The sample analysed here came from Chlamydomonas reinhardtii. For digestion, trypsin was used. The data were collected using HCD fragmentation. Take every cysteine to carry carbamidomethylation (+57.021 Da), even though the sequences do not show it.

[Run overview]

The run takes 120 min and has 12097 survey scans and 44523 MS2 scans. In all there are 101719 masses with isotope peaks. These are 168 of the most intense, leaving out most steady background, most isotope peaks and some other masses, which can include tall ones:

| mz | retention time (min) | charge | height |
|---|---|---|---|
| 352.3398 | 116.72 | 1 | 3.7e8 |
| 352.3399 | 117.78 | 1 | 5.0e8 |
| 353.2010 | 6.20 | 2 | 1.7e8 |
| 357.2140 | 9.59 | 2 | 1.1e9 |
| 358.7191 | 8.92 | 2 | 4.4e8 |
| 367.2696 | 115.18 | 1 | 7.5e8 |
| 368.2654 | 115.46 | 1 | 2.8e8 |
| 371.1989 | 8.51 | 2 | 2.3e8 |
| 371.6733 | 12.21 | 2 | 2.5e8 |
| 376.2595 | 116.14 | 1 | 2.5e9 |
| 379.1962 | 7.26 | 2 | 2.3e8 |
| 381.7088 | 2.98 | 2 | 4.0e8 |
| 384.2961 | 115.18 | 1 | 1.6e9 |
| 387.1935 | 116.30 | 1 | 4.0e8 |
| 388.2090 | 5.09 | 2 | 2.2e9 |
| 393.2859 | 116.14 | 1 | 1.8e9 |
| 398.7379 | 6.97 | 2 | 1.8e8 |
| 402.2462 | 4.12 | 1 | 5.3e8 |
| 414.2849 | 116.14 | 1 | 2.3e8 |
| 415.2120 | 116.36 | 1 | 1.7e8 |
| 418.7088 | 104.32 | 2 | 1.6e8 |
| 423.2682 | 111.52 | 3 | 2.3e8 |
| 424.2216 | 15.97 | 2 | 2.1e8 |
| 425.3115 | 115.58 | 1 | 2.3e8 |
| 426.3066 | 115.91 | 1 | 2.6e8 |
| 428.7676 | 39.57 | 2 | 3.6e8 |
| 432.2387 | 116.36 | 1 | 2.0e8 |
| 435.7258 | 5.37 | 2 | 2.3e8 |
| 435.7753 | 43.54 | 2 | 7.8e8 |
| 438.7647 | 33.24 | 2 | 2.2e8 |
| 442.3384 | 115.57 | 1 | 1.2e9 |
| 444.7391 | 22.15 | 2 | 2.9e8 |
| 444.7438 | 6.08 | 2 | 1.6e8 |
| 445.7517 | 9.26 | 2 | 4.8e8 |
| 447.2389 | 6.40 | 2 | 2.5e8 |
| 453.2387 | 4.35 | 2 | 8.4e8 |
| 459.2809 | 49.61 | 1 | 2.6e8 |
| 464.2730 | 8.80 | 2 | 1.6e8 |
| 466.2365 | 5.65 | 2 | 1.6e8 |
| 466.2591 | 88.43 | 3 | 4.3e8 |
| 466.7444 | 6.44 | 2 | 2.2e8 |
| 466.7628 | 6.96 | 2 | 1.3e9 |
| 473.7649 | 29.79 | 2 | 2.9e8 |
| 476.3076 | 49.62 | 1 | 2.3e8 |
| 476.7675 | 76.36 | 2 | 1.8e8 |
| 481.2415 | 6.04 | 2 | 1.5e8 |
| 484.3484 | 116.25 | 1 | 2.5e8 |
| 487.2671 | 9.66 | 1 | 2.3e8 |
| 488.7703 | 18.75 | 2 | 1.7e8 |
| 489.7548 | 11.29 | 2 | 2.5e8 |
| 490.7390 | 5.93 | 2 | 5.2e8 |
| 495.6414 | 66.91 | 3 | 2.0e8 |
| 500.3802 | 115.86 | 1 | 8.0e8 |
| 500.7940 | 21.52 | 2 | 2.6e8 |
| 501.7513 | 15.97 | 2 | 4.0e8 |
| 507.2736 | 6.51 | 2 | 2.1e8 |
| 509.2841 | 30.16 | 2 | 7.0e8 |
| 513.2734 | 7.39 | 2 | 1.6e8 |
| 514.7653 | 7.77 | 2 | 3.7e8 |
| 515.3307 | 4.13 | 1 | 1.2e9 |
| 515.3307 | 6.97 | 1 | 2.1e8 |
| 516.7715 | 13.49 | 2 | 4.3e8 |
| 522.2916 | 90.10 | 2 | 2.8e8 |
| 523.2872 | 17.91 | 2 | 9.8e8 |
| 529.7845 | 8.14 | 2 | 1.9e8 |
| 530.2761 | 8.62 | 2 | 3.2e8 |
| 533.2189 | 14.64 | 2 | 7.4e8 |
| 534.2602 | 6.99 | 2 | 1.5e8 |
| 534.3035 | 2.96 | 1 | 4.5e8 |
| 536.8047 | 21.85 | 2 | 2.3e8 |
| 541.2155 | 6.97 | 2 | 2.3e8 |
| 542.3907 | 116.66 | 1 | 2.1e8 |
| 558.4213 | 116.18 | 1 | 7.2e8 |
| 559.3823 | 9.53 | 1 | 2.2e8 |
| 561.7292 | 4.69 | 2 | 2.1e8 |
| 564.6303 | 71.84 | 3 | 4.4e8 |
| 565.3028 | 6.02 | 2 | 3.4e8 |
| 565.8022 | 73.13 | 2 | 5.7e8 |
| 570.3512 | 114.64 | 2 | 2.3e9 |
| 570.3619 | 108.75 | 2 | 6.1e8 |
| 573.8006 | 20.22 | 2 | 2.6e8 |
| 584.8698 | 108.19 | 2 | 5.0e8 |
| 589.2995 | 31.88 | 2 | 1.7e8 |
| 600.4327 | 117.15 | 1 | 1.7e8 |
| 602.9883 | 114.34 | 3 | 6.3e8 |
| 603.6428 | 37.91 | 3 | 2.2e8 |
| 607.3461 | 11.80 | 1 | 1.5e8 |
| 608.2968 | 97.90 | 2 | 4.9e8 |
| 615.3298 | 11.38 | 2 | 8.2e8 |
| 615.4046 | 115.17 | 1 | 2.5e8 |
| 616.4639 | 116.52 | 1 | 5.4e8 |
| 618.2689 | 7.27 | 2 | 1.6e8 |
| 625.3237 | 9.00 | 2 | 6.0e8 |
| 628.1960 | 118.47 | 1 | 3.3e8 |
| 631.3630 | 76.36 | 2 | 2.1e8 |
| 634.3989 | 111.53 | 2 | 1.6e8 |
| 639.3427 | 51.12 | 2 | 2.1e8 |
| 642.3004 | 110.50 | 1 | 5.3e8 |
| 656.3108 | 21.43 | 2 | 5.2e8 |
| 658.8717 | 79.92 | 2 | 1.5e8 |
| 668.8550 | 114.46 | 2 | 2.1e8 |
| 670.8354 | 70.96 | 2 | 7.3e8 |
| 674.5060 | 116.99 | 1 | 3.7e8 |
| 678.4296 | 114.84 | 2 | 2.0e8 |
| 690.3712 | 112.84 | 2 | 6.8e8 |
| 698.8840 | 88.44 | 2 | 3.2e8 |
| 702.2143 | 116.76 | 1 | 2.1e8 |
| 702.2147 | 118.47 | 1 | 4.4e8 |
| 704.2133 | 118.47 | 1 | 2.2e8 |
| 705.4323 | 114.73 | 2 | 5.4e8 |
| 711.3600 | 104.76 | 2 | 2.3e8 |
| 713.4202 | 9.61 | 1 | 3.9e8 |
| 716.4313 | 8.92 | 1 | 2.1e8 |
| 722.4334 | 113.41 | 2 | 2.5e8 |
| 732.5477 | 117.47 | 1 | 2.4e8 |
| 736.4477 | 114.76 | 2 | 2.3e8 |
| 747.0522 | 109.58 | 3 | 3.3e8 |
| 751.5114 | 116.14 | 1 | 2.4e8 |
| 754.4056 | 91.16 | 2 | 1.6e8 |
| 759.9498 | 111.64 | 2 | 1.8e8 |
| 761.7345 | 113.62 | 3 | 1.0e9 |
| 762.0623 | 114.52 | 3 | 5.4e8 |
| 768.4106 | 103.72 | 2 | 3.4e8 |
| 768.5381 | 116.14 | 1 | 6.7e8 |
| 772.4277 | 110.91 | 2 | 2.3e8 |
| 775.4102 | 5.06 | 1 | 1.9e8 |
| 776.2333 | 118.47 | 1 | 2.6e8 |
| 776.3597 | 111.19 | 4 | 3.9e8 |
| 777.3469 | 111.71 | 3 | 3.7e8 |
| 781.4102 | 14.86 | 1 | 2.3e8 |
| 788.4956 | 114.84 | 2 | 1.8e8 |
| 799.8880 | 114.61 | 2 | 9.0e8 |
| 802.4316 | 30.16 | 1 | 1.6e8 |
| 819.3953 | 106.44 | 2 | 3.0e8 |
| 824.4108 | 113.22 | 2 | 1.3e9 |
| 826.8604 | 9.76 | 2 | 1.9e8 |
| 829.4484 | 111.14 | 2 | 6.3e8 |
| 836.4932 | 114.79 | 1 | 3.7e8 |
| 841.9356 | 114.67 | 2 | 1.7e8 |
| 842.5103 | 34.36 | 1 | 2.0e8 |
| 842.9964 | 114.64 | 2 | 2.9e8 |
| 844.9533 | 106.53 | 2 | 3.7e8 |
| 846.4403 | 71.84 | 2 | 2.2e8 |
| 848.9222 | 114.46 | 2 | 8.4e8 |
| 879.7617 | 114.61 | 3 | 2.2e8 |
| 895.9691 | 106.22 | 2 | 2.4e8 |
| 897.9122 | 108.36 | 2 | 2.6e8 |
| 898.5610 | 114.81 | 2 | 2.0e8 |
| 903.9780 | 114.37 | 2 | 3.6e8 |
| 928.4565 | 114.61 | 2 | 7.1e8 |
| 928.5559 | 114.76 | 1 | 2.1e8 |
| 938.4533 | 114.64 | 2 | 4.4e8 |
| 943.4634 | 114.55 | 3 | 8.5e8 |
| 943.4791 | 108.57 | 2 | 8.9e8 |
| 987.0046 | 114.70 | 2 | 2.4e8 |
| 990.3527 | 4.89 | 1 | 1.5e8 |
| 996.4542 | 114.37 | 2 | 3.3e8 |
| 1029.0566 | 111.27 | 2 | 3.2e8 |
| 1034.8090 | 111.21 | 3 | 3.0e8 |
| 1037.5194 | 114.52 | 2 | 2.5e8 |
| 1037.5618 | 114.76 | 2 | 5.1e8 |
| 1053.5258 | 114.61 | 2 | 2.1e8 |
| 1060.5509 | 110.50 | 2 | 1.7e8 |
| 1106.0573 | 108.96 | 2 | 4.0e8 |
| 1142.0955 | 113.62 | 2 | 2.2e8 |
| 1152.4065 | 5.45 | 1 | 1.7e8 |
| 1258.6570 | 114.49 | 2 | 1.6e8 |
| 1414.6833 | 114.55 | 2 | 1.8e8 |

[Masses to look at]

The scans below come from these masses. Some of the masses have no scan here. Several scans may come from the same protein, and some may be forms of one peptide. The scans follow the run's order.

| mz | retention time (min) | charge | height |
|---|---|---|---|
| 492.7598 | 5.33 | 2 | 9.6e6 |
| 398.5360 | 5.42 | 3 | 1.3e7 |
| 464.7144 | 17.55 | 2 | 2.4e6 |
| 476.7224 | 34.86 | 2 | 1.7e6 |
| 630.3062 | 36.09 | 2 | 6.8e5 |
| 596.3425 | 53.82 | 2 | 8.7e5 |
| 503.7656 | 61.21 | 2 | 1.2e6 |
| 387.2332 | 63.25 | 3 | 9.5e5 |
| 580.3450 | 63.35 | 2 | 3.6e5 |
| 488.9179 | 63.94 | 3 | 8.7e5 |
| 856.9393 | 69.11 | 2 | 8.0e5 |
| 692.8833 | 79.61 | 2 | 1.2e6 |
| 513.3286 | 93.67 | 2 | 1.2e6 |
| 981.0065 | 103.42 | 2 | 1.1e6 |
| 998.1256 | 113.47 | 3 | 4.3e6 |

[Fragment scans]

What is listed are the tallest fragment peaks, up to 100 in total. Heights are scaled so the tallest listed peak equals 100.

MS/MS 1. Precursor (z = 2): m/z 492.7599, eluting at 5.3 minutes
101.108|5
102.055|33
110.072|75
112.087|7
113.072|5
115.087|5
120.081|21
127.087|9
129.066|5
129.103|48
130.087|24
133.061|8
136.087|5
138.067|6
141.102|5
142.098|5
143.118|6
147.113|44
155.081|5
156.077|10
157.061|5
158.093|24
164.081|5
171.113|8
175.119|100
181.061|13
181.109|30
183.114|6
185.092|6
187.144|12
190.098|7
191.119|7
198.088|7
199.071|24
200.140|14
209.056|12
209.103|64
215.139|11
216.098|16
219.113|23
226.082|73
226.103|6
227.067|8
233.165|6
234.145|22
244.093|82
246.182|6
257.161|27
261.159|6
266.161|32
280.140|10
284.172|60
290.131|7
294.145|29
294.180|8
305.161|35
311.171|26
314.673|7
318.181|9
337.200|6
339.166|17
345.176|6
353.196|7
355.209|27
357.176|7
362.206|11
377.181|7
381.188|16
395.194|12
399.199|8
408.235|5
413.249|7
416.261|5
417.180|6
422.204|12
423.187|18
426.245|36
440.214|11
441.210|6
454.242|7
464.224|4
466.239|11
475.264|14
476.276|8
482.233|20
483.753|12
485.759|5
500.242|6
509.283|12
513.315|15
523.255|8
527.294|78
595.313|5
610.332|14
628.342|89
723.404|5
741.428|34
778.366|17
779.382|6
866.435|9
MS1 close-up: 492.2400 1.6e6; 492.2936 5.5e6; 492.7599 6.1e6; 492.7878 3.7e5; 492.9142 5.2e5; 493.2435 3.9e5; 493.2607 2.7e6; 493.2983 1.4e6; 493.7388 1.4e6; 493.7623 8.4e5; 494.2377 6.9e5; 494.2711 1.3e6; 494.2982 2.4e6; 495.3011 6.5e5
Peptide: ENLTTAAHK
Reliability: near certain, 99%
Ions assigned: 147.11 (y1+) | 284.17 (y2+) | 355.21 (y3+) | 426.25 (y4+) | 527.29 (y5+) | 628.34 (y6+) | 314.67 (y6++) | 741.43 (y7+) | 244.09 (b2+) | 357.18 (b3+) | 129.10 (y1-H2O+) | 130.09 (y1-NH3+) | 266.16 (y2-H2O+) | 337.20 (y3-H2O+) | 408.24 (y4-H2O+) | 509.28 (y5-H2O+) | 610.33 (y6-H2O+) | 226.08 (b2-H2O+) | 227.07 (b2-NH3+) | 339.17 (b3-H2O+) | 440.21 (b4-H2O+) | 102.06 (a1+) | 216.10 (a2+) | 483.75 (precursor-H2O++) | 181.11 (AH-CO internal) | 187.14 (LT-CO internal) | 209.10 (AH internal) | 215.14 (LT internal) | 280.14 (AAH internal) | 345.18 (TTAA internal) | 381.19 (TAAH internal) | 101.11 (immonium K) | 110.07 (immonium H)

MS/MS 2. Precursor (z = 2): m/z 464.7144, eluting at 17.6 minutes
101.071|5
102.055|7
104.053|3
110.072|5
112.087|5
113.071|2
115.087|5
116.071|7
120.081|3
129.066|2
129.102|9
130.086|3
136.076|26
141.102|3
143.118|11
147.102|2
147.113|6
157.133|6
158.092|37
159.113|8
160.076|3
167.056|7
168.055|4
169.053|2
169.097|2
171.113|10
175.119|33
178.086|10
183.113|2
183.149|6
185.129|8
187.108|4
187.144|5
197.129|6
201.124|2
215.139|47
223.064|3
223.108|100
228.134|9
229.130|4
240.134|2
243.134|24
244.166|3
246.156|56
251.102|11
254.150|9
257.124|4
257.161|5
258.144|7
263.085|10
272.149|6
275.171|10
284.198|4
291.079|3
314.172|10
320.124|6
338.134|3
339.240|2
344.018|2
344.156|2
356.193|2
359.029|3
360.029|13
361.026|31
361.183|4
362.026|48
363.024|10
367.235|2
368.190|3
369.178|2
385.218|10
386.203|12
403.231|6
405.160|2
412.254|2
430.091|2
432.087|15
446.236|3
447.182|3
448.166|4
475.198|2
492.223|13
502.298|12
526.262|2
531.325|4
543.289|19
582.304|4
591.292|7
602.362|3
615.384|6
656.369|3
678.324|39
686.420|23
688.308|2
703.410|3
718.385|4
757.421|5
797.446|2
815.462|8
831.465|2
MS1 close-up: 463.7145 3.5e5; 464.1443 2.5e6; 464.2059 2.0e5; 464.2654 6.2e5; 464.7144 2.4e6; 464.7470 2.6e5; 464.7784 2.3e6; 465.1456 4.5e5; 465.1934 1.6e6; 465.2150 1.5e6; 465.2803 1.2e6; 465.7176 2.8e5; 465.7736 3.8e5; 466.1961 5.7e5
Peptide: SYSVMDAR
Reliability: near certain, 99%
Ions assigned: 175.12 (y1+) | 246.16 (y2+) | 361.18 (y3+) | 492.22 (y4+) | 591.29 (y5+) | 678.32 (y6+) | 251.10 (b2+) | 338.13 (b3+) | 158.09 (y1-NH3+) | 229.13 (y2-NH3+) | 344.16 (y3-NH3+) | 475.20 (y4-NH3+) | 320.12 (b3-H2O+) | 223.11 (a2+) | 104.05 (immonium M) | 112.09 (immonium R-NH3) | 136.08 (immonium Y)
Probable co-eluting peptide: LEALVQQK/2 at m/z 464.78, with 147.11 (y1+) | 243.13 (b2+) | 275.17 (y2+) | 314.17 (b3+) | 403.23 (y3+) | 502.30 (y4+) | 615.38 (y5+) | 686.42 (y6+) | 815.46 (y7+)

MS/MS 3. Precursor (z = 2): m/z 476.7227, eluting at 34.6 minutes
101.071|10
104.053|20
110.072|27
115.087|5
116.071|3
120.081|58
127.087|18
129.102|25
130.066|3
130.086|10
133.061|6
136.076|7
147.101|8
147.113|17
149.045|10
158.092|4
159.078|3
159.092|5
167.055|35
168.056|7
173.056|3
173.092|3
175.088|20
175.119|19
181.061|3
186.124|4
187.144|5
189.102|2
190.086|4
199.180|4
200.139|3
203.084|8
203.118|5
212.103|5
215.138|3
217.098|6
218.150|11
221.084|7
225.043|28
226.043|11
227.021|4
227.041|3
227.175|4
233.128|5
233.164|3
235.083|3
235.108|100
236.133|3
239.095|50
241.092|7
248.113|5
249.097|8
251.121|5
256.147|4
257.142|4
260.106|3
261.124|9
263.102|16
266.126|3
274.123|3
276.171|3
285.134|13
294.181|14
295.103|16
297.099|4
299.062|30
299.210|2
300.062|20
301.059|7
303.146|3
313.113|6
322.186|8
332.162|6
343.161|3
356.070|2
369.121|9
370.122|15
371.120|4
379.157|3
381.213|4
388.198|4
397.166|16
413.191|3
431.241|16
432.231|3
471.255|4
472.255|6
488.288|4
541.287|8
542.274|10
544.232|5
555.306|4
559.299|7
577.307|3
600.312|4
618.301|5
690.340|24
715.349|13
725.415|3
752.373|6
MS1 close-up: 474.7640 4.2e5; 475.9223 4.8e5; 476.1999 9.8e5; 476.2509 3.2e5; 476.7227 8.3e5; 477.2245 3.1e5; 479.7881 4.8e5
Peptide: DFMQHFK
Reliability: near certain, 98%
Ions assigned: 147.11 (y1+) | 294.18 (y2+) | 431.24 (y3+) | 559.30 (y4+) | 690.34 (y5+) | 263.10 (b2+) | 129.10 (y1-H2O+) | 130.09 (y1-NH3+) | 276.17 (y2-H2O+) | 541.29 (y4-H2O+) | 542.27 (y4-NH3+) | 235.11 (a2+) | 397.17 (MQH internal) | 413.19 (QHF internal) | 544.23 (FMQH internal) | 101.07 (immonium Q) | 104.05 (immonium M) | 110.07 (immonium H) | 120.08 (immonium F)

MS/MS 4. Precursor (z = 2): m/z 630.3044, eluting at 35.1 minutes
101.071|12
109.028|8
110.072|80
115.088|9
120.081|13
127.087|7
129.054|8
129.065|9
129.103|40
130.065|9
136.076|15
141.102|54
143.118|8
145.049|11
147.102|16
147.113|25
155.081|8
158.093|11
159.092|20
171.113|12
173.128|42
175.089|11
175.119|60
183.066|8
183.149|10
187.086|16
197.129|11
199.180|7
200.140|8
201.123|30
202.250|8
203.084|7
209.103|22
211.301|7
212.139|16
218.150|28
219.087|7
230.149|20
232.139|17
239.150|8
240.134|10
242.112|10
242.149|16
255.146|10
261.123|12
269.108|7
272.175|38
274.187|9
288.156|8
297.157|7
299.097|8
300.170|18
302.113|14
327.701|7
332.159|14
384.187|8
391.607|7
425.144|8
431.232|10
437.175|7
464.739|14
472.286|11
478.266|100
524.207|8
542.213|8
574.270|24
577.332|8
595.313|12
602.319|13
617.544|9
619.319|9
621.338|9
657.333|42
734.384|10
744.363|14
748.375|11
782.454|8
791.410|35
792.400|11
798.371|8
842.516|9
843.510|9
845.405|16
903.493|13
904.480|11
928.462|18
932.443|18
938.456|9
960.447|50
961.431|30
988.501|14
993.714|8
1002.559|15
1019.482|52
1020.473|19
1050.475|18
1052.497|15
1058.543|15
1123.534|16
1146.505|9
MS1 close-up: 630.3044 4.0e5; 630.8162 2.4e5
Peptide: LWDTSPEANAR
Reliability: near certain, 99%
Ions assigned: 175.12 (y1+) | 431.23 (y4+) | 657.33 (y6+) | 744.36 (y7+) | 845.41 (y8+) | 960.45 (y9+) | 1146.51 (y10+) | 300.17 (b2+) | 158.09 (y1-NH3+) | 272.18 (a2+) | 159.09 (immonium W)

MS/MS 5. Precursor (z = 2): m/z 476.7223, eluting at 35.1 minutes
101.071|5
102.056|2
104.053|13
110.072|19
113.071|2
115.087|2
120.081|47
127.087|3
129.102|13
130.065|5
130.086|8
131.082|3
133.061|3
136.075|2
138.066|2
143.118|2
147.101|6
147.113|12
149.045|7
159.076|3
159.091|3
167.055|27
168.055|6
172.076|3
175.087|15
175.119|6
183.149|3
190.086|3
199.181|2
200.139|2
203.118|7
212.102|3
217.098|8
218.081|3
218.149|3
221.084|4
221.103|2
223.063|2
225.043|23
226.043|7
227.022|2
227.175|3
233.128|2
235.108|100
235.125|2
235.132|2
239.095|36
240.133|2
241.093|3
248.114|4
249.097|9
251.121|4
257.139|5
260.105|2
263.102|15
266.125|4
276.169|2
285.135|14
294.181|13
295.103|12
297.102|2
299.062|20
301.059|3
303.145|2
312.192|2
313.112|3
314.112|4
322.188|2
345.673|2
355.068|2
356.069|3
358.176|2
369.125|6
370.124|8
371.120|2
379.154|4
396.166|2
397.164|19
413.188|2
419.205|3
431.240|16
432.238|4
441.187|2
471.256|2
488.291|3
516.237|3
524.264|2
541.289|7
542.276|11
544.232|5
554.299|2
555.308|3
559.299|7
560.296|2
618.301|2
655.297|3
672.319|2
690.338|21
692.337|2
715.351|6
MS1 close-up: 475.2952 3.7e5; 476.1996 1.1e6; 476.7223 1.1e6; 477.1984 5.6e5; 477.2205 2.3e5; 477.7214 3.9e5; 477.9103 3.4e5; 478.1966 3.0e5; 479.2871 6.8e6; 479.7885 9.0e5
Same precursor as scan 3. Recurring here: scan 3's b2+, y1+, y2+, y3+, y4+ and y5+.
Peptide: DFMQHFK
Reliability: near certain, 99%
Ions assigned: 147.11 (y1+) | 294.18 (y2+) | 431.24 (y3+) | 559.30 (y4+) | 690.34 (y5+) | 345.67 (y5++) | 419.21 (y6++) | 263.10 (b2+) | 129.10 (y1-H2O+) | 130.09 (y1-NH3+) | 276.17 (y2-H2O+) | 541.29 (y4-H2O+) | 542.28 (y4-NH3+) | 235.11 (a2+) | 397.16 (MQH internal) | 544.23 (FMQH internal) | 101.07 (immonium Q) | 104.05 (immonium M) | 110.07 (immonium H) | 120.08 (immonium F)

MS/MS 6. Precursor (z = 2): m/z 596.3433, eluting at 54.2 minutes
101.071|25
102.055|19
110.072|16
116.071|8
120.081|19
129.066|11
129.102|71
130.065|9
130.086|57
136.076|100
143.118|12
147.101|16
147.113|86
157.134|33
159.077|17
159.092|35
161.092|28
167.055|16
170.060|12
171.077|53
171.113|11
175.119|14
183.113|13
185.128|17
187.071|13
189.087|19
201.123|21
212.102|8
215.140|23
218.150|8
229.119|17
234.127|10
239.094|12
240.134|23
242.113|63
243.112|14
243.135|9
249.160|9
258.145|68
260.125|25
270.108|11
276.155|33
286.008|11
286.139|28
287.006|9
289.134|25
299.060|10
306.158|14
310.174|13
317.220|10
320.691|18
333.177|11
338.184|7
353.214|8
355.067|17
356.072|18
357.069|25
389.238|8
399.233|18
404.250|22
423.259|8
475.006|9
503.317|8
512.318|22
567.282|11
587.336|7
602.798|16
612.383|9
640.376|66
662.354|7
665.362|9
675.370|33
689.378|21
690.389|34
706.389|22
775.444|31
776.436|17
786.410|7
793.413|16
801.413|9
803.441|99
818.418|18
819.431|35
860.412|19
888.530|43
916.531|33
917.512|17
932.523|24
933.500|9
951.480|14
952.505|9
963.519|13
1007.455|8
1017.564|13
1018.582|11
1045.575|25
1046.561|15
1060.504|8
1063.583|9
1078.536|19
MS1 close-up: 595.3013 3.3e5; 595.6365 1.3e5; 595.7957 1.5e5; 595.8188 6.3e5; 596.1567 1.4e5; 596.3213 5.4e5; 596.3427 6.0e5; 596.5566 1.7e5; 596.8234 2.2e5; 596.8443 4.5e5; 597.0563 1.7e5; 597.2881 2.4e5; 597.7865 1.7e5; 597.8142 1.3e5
Peptide: RLELQYIEK
Reliability: near certain, 98%
Ions assigned: 147.11 (y1+) | 276.16 (y2+) | 389.24 (y3+) | 399.23 (b3+) | 512.32 (b4+) | 640.38 (b5+) | 320.69 (b5++) | 803.44 (b6+) | 916.53 (b7+) | 1045.58 (b8+) | 129.10 (y1-H2O+) | 130.09 (y1-NH3+) | 258.15 (y2-H2O+) | 662.35 (y5-H2O+) | 1017.56 (y8-H2O+) | 786.41 (b6-NH3+) | 612.38 (a5+) | 775.44 (a6+) | 888.53 (a7+) | 587.34 (precursor-H2O++) | 101.07 (immonium Q) | 102.06 (immonium E) | 136.08 (immonium Y)
Probable co-eluting peptide: TSALEGEVSGLK/2 at m/z 595.82, with 189.09 (b2+) | 260.13 (b3+) | 317.22 (y3+) | 404.25 (y4+) | 503.32 (y5+) | 689.38 (y7+)

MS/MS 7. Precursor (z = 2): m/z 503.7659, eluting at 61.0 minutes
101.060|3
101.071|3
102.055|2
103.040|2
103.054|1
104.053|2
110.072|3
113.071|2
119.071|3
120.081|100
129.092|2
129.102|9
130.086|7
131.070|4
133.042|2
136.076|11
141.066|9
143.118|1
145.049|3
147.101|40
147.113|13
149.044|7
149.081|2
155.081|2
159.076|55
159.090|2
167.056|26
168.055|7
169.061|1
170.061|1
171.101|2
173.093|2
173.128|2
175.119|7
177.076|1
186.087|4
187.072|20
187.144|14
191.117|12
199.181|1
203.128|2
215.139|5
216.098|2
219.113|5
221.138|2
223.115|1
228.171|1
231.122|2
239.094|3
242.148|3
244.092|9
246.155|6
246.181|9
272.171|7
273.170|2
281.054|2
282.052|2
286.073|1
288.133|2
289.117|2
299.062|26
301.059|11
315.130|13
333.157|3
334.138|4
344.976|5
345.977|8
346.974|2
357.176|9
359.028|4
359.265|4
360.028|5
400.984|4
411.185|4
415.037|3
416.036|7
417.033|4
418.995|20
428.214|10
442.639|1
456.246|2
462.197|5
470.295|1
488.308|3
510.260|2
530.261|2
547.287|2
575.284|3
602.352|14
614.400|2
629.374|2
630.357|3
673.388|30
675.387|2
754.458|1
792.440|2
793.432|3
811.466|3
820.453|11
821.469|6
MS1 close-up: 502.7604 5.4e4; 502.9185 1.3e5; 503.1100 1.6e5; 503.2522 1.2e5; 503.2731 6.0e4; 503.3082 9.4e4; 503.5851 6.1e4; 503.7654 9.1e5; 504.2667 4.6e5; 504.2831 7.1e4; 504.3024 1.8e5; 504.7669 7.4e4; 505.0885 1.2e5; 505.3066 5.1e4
Peptide: DAFANELVK
Reliability: near certain, 99%
Ions assigned: 147.11 (y1+) | 246.18 (y2+) | 359.27 (y3+) | 488.31 (y4+) | 602.35 (y5+) | 673.39 (y6+) | 820.45 (y7+) | 187.07 (b2+) | 334.14 (b3+) | 129.10 (y1-H2O+) | 130.09 (y1-NH3+) | 228.17 (y2-H2O+) | 470.30 (y4-H2O+) | 169.06 (b2-H2O+) | 159.08 (a2+) | 315.13 (ANE internal) | 333.16 (FAN internal) | 357.18 (NEL internal) | 428.21 (ANEL internal) | 456.25 (NELV internal) | 462.20 (FANE internal) | 102.06 (immonium E) | 120.08 (immonium F)

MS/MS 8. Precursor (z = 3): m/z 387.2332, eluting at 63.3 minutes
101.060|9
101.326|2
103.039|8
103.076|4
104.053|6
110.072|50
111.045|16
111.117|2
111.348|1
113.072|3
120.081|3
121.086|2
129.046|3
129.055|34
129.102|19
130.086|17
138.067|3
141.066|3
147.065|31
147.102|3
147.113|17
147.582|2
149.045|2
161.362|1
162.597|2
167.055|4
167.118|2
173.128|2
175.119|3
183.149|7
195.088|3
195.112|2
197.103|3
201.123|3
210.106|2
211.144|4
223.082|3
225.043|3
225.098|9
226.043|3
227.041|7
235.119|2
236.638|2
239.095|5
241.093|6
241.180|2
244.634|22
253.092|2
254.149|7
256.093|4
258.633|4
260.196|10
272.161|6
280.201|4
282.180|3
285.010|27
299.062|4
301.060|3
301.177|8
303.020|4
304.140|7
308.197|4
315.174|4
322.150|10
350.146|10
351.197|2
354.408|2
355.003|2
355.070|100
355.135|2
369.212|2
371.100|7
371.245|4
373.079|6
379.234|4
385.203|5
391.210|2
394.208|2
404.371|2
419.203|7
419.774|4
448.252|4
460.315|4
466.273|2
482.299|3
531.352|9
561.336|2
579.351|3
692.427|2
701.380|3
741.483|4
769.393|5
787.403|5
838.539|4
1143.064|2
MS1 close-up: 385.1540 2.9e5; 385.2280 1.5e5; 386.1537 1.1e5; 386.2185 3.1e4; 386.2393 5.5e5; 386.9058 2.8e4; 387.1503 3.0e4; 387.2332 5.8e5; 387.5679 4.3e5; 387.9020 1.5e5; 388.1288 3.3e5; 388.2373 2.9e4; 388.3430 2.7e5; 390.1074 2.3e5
Peptide: PSHPPIASLLK
Reliability: near certain, 99%
Ions assigned: 147.11 (y1+) | 260.20 (y2+) | 460.32 (y4+) | 531.35 (y5+) | 741.48 (y7+) | 371.25 (y7++) | 838.54 (y8+) | 419.77 (y8++) | 322.15 (b3+) | 419.20 (b4+) | 210.11 (b4++) | 258.63 (b5++) | 315.17 (b6++) | 787.40 (b8+) | 394.21 (b8++) | 129.10 (y1-H2O+) | 130.09 (y1-NH3+) | 304.14 (b3-H2O+) | 769.39 (b8-H2O+) | 385.20 (b8-H2O++) | 391.21 (a4+) | 254.15 (IAS-H2O internal) | 272.16 (IAS internal) | 282.18 (PIA internal) | 308.20 (PPI internal) | 369.21 (PIAS internal) | 379.23 (PPIA internal) | 482.30 (PIASL internal) | 579.35 (PPIASL internal) | 110.07 (immonium H)

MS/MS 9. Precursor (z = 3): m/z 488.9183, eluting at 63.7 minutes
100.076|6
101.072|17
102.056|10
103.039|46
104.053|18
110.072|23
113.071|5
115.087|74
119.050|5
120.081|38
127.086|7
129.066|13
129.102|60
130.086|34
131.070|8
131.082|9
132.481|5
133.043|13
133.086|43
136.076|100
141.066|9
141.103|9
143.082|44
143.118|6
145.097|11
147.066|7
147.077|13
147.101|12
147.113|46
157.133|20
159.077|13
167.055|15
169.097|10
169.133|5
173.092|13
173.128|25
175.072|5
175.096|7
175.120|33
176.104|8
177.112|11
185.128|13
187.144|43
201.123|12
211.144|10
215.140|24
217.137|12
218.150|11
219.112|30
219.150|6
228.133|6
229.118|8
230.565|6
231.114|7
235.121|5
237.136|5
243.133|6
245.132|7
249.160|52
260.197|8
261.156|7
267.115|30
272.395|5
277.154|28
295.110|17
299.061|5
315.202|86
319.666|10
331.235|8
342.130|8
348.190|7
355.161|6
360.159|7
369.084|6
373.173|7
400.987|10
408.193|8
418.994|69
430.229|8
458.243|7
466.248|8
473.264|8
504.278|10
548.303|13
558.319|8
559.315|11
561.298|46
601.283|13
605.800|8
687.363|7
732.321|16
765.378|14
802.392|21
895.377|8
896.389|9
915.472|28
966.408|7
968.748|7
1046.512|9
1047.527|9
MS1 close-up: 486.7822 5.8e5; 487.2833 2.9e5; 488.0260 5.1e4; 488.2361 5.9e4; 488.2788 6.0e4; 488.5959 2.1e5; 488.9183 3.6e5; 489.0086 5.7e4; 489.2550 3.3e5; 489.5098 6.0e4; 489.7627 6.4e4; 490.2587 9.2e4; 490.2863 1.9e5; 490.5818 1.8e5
Peptide: AALYMLDEKDPAK
Reliability: near certain, 99%
Ions assigned: 147.11 (y1+) | 218.15 (y2+) | 315.20 (y3+) | 430.23 (y4+) | 558.32 (y5+) | 687.36 (y6+) | 802.39 (y7+) | 915.47 (y8+) | 458.24 (y8++) | 1046.51 (y9+) | 143.08 (b2+) | 129.10 (y1-H2O+) | 130.09 (y1-NH3+) | 201.12 (y2-NH3+) | 115.09 (a2+) | 348.19 (ALY internal) | 355.16 (DEK-H2O internal) | 360.16 (MLD internal) | 373.17 (DEK internal) | 408.19 (LYM internal) | 102.06 (immonium E) | 104.05 (immonium M) | 136.08 (immonium Y)

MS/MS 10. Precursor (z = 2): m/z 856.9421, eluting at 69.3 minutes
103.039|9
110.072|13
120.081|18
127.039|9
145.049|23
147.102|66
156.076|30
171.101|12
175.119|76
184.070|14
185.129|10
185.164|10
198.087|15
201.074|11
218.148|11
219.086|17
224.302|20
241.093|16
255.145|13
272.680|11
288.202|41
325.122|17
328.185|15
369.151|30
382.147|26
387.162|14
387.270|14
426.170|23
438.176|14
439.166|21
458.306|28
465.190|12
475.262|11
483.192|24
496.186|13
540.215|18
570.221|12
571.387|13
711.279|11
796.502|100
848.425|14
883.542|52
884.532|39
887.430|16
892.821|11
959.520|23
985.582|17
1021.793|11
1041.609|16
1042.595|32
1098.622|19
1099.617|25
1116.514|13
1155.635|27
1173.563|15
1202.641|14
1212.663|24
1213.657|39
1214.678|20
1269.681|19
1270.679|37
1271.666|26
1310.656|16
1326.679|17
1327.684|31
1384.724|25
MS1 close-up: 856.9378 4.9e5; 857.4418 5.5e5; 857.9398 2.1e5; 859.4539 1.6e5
Peptide: TGGGGGGGGGGGTSPGALAVLR
Reliability: near certain, 99%
Ions assigned: 175.12 (y1+) | 288.20 (y2+) | 387.27 (y3+) | 458.31 (y4+) | 571.39 (y5+) | 796.50 (y8+) | 883.54 (y9+) | 1041.61 (y11+) | 1098.62 (y12+) | 1155.64 (y13+) | 1212.66 (y14+) | 1269.68 (y15+) | 387.16 (b6+) | 198.09 (b3-H2O+) | 369.15 (b6-H2O+) | 426.17 (b7-H2O+) | 483.19 (b8-H2O+) | 540.22 (b9-H2O+) | 711.28 (b12-H2O+) | 848.43 (precursor-NH3++) | 1099.62 (y12+ 13C)

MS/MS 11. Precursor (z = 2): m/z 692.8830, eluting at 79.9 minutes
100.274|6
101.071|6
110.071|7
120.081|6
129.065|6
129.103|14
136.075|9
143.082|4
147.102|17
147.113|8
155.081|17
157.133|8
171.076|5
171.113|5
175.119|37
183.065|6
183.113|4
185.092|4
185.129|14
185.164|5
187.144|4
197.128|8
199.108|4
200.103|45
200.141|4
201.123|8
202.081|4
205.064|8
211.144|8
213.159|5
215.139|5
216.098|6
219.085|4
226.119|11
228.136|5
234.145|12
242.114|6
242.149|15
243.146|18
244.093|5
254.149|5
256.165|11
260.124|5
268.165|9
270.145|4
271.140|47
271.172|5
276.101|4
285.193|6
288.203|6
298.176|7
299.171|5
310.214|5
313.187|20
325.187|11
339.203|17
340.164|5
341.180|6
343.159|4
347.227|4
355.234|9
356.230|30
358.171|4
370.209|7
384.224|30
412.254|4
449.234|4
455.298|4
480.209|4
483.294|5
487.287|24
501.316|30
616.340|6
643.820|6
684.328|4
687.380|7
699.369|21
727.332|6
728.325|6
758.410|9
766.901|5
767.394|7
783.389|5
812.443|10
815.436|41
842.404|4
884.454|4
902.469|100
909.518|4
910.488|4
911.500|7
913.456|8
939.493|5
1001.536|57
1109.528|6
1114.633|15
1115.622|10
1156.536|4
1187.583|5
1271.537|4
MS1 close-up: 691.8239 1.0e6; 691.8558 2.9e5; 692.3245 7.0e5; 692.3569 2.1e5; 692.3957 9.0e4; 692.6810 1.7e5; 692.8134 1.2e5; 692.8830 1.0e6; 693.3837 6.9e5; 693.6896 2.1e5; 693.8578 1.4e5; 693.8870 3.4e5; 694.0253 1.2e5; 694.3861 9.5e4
Peptide: AGAALVSGAADNVIR
Reliability: near certain, 99%
Ions assigned: 175.12 (y1+) | 288.20 (y2+) | 501.32 (y4+) | 616.34 (y5+) | 687.38 (y6+) | 758.41 (y7+) | 815.44 (y8+) | 902.47 (y9+) | 1001.54 (y10+) | 129.07 (b2+) | 200.10 (b3+) | 271.14 (b4+) | 384.22 (b5+) | 483.29 (b6+) | 884.45 (b11+) | 101.07 (a2+) | 243.15 (a4+) | 356.23 (a5+) | 455.30 (a6+) | 143.08 (AA internal) | 157.13 (AL-CO internal) | 185.13 (AL internal) | 185.16 (LV-CO internal) | 213.16 (LV internal) | 216.10 (SGA internal) | 256.17 (AAL internal) | 313.19 (GAAL internal) | 355.23 (AALV internal)

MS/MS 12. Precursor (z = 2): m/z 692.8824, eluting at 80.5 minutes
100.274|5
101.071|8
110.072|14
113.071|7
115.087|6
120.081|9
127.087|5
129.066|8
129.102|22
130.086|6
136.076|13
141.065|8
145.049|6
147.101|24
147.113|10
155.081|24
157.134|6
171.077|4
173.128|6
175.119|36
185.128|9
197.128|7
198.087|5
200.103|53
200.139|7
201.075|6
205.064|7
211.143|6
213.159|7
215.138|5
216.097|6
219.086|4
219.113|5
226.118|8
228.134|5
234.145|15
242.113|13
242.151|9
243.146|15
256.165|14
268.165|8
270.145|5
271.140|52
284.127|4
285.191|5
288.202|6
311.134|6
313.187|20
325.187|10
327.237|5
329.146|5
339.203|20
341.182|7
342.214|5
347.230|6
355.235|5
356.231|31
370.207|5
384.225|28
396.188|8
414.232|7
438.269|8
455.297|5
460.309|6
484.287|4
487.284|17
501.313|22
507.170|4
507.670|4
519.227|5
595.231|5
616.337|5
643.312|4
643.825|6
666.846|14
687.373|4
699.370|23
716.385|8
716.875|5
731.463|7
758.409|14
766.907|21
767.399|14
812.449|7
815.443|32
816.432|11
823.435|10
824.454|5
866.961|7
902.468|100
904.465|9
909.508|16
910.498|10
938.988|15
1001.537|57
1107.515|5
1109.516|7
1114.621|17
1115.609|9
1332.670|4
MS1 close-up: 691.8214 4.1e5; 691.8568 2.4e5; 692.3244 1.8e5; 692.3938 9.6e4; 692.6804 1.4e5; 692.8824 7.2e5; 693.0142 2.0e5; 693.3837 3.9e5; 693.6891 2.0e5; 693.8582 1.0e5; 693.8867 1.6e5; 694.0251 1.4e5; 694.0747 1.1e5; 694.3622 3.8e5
Same precursor as scan 11. Shared peaks include that scan's y2+, y4+, y5+, y6+, y7+, y8+, y9+ and y10+.
Peptide: AGAALVSGAADNVIR
Reliability: near certain, 99%
Ions assigned: 175.12 (y1+) | 288.20 (y2+) | 501.31 (y4+) | 616.34 (y5+) | 687.37 (y6+) | 758.41 (y7+) | 815.44 (y8+) | 902.47 (y9+) | 1001.54 (y10+) | 1114.62 (y11+) | 129.07 (b2+) | 200.10 (b3+) | 271.14 (b4+) | 384.23 (b5+) | 484.29 (y4-NH3+) | 101.07 (a2+) | 243.15 (a4+) | 356.23 (a5+) | 198.09 (SGA-H2O internal) | 216.10 (SGA internal) | 256.17 (AAL internal) | 313.19 (GAAL internal) | 329.15 (DNV internal) | 355.24 (AALV internal)

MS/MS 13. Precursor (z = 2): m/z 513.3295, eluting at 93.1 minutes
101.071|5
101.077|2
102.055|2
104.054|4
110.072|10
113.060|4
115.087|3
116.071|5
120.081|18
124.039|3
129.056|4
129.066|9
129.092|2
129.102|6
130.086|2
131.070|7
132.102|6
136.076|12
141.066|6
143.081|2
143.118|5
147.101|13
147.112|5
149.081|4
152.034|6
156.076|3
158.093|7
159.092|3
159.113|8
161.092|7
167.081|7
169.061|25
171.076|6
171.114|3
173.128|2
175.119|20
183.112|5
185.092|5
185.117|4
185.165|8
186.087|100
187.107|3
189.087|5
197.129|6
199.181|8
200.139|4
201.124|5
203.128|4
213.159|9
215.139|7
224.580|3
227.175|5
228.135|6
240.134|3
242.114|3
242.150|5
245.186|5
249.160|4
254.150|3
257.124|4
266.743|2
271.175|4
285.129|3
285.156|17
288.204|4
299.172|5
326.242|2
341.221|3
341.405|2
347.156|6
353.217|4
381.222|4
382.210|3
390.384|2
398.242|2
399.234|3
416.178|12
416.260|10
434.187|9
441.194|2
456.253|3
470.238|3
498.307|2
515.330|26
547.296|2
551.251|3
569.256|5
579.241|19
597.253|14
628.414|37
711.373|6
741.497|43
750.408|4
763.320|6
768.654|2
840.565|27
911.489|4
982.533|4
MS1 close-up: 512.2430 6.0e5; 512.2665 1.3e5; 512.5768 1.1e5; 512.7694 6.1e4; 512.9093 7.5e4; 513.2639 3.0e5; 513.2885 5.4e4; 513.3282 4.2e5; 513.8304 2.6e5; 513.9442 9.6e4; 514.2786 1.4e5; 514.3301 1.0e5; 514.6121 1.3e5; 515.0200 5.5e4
Peptide: GQVLLVQLR
Reliability: near certain, 99%
Ions assigned: 175.12 (y1+) | 288.20 (y2+) | 416.26 (y3+) | 515.33 (y4+) | 628.41 (y5+) | 741.50 (y6+) | 840.57 (y7+) | 186.09 (b2+) | 285.16 (b3+) | 398.24 (b4+) | 271.18 (y2-NH3+) | 399.23 (y3-NH3+) | 498.31 (y4-NH3+) | 169.06 (b2-NH3+) | 158.09 (a2+) | 185.17 (VL-CO internal) | 199.18 (LL-CO internal) | 200.14 (QV-CO internal) | 213.16 (VL internal) | 227.18 (LL internal) | 228.14 (QV internal) | 242.15 (QL internal) | 326.24 (VLL internal) | 341.22 (QVL internal) | 101.07 (immonium Q)

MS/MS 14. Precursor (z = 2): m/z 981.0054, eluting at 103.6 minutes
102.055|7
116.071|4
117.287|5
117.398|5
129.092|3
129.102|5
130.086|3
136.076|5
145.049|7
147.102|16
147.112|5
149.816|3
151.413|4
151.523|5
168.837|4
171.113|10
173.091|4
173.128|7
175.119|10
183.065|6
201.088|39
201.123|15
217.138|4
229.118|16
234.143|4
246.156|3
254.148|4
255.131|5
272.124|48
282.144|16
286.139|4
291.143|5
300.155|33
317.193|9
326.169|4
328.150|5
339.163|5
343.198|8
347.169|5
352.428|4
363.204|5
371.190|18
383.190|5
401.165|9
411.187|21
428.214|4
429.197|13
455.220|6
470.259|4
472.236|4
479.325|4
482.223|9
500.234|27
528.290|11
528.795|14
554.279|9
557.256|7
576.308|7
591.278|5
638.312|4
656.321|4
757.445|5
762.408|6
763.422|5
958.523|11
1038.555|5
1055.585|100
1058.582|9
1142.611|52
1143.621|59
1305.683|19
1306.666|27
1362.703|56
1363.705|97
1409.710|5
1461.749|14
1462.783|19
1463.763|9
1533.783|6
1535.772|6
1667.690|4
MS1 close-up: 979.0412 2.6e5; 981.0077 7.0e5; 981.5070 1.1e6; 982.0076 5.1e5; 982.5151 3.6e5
Peptide: EVAEAVGYSPPVSVTSAAAR
Reliability: near certain, 99%
Ions assigned: 175.12 (y1+) | 246.16 (y2+) | 317.19 (y3+) | 576.31 (y6+) | 762.41 (y8+) | 958.52 (y10+) | 1055.59 (y11+) | 528.29 (y11++) | 1142.61 (y12+) | 1305.68 (y13+) | 1362.70 (y14+) | 1461.75 (y15+) | 229.12 (b2+) | 300.16 (b3+) | 429.20 (b4+) | 500.23 (b5+) | 656.32 (b7+) | 1038.56 (y11-NH3+) | 282.14 (b3-H2O+) | 411.19 (b4-H2O+) | 482.22 (b5-H2O+) | 638.31 (b7-H2O+) | 102.06 (a1+) | 201.12 (a2+) | 472.24 (a5+) | 171.11 (VA internal) | 173.09 (AE-CO internal) | 201.09 (AE internal) | 272.12 (AEA internal) | 371.19 (VAEA internal) | 136.08 (immonium Y) | 528.80 (y11++ 13C) | 1143.62 (y12+ 13C)

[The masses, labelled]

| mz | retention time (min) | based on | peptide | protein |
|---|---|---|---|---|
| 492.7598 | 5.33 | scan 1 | ENLTTAAHK | DRC6 |
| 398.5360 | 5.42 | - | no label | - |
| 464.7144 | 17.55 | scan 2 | SYSVMDAR | Calpain catalytic domain-containing protein (A0A2K3CQR8) |
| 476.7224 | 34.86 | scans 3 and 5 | DFMQHFK | Calpain catalytic domain-containing protein (A0A2K3CQR8) |
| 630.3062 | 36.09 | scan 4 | LWDTSPEANAR | Nephrocystin 3-like N-terminal domain-containing protein (A0A2K3DUD7) |
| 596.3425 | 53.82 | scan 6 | RLELQYIEK | Calpain catalytic domain-containing protein (A0A2K3CQR8) |
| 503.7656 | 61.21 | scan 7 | DAFANELVK | DRC6 |
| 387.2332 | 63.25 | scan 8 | PSHPPIASLLK | DRC6 |
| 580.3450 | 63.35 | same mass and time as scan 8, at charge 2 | PSHPPIASLLK | DRC6 |
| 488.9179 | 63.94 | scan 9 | AALYMLDEKDPAK | Calpain catalytic domain-containing protein (A0A2K3CQR8) |
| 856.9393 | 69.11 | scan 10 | TGGGGGGGGGGGTSPGALAVLR | Nephrocystin 3-like N-terminal domain-containing protein (A0A2K3DUD7) |
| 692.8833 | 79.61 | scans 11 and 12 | AGAALVSGAADNVIR | Nephrocystin 3-like N-terminal domain-containing protein (A0A2K3DUD7) |
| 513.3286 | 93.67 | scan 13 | GQVLLVQLR | Calpain catalytic domain-containing protein (A0A2K3CQR8) |
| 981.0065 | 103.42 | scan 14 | EVAEAVGYSPPVSVTSAAAR | Calpain catalytic domain-containing protein (A0A2K3CQR8) |
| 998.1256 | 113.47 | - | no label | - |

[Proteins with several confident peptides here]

- Scans 1, 7 and 8: 3 peptides of Dynein regulatory complex subunit 6 (DRC6, A8JHD7). These scans cover residues 75-83 and 215-234 of its 260 residues.
- Scans 2, 3, 5, 6, 9, 13 and 14: 6 peptides of Calpain catalytic domain-containing protein (CHLRE_17g728300v5, A0A2K3CQR8). These scans cover residues 250-262, 319-327, 353-372, 383-389, 608-616 and 674-681 of its 951 residues.
- Scans 4, 10, 11 and 12: 3 peptides of Nephrocystin 3-like N-terminal domain-containing protein (CHLRE_04g222000v5, A0A2K3DUD7). These scans cover residues 2031-2041, 2049-2070 and 2178-2192 of its 2197 residues.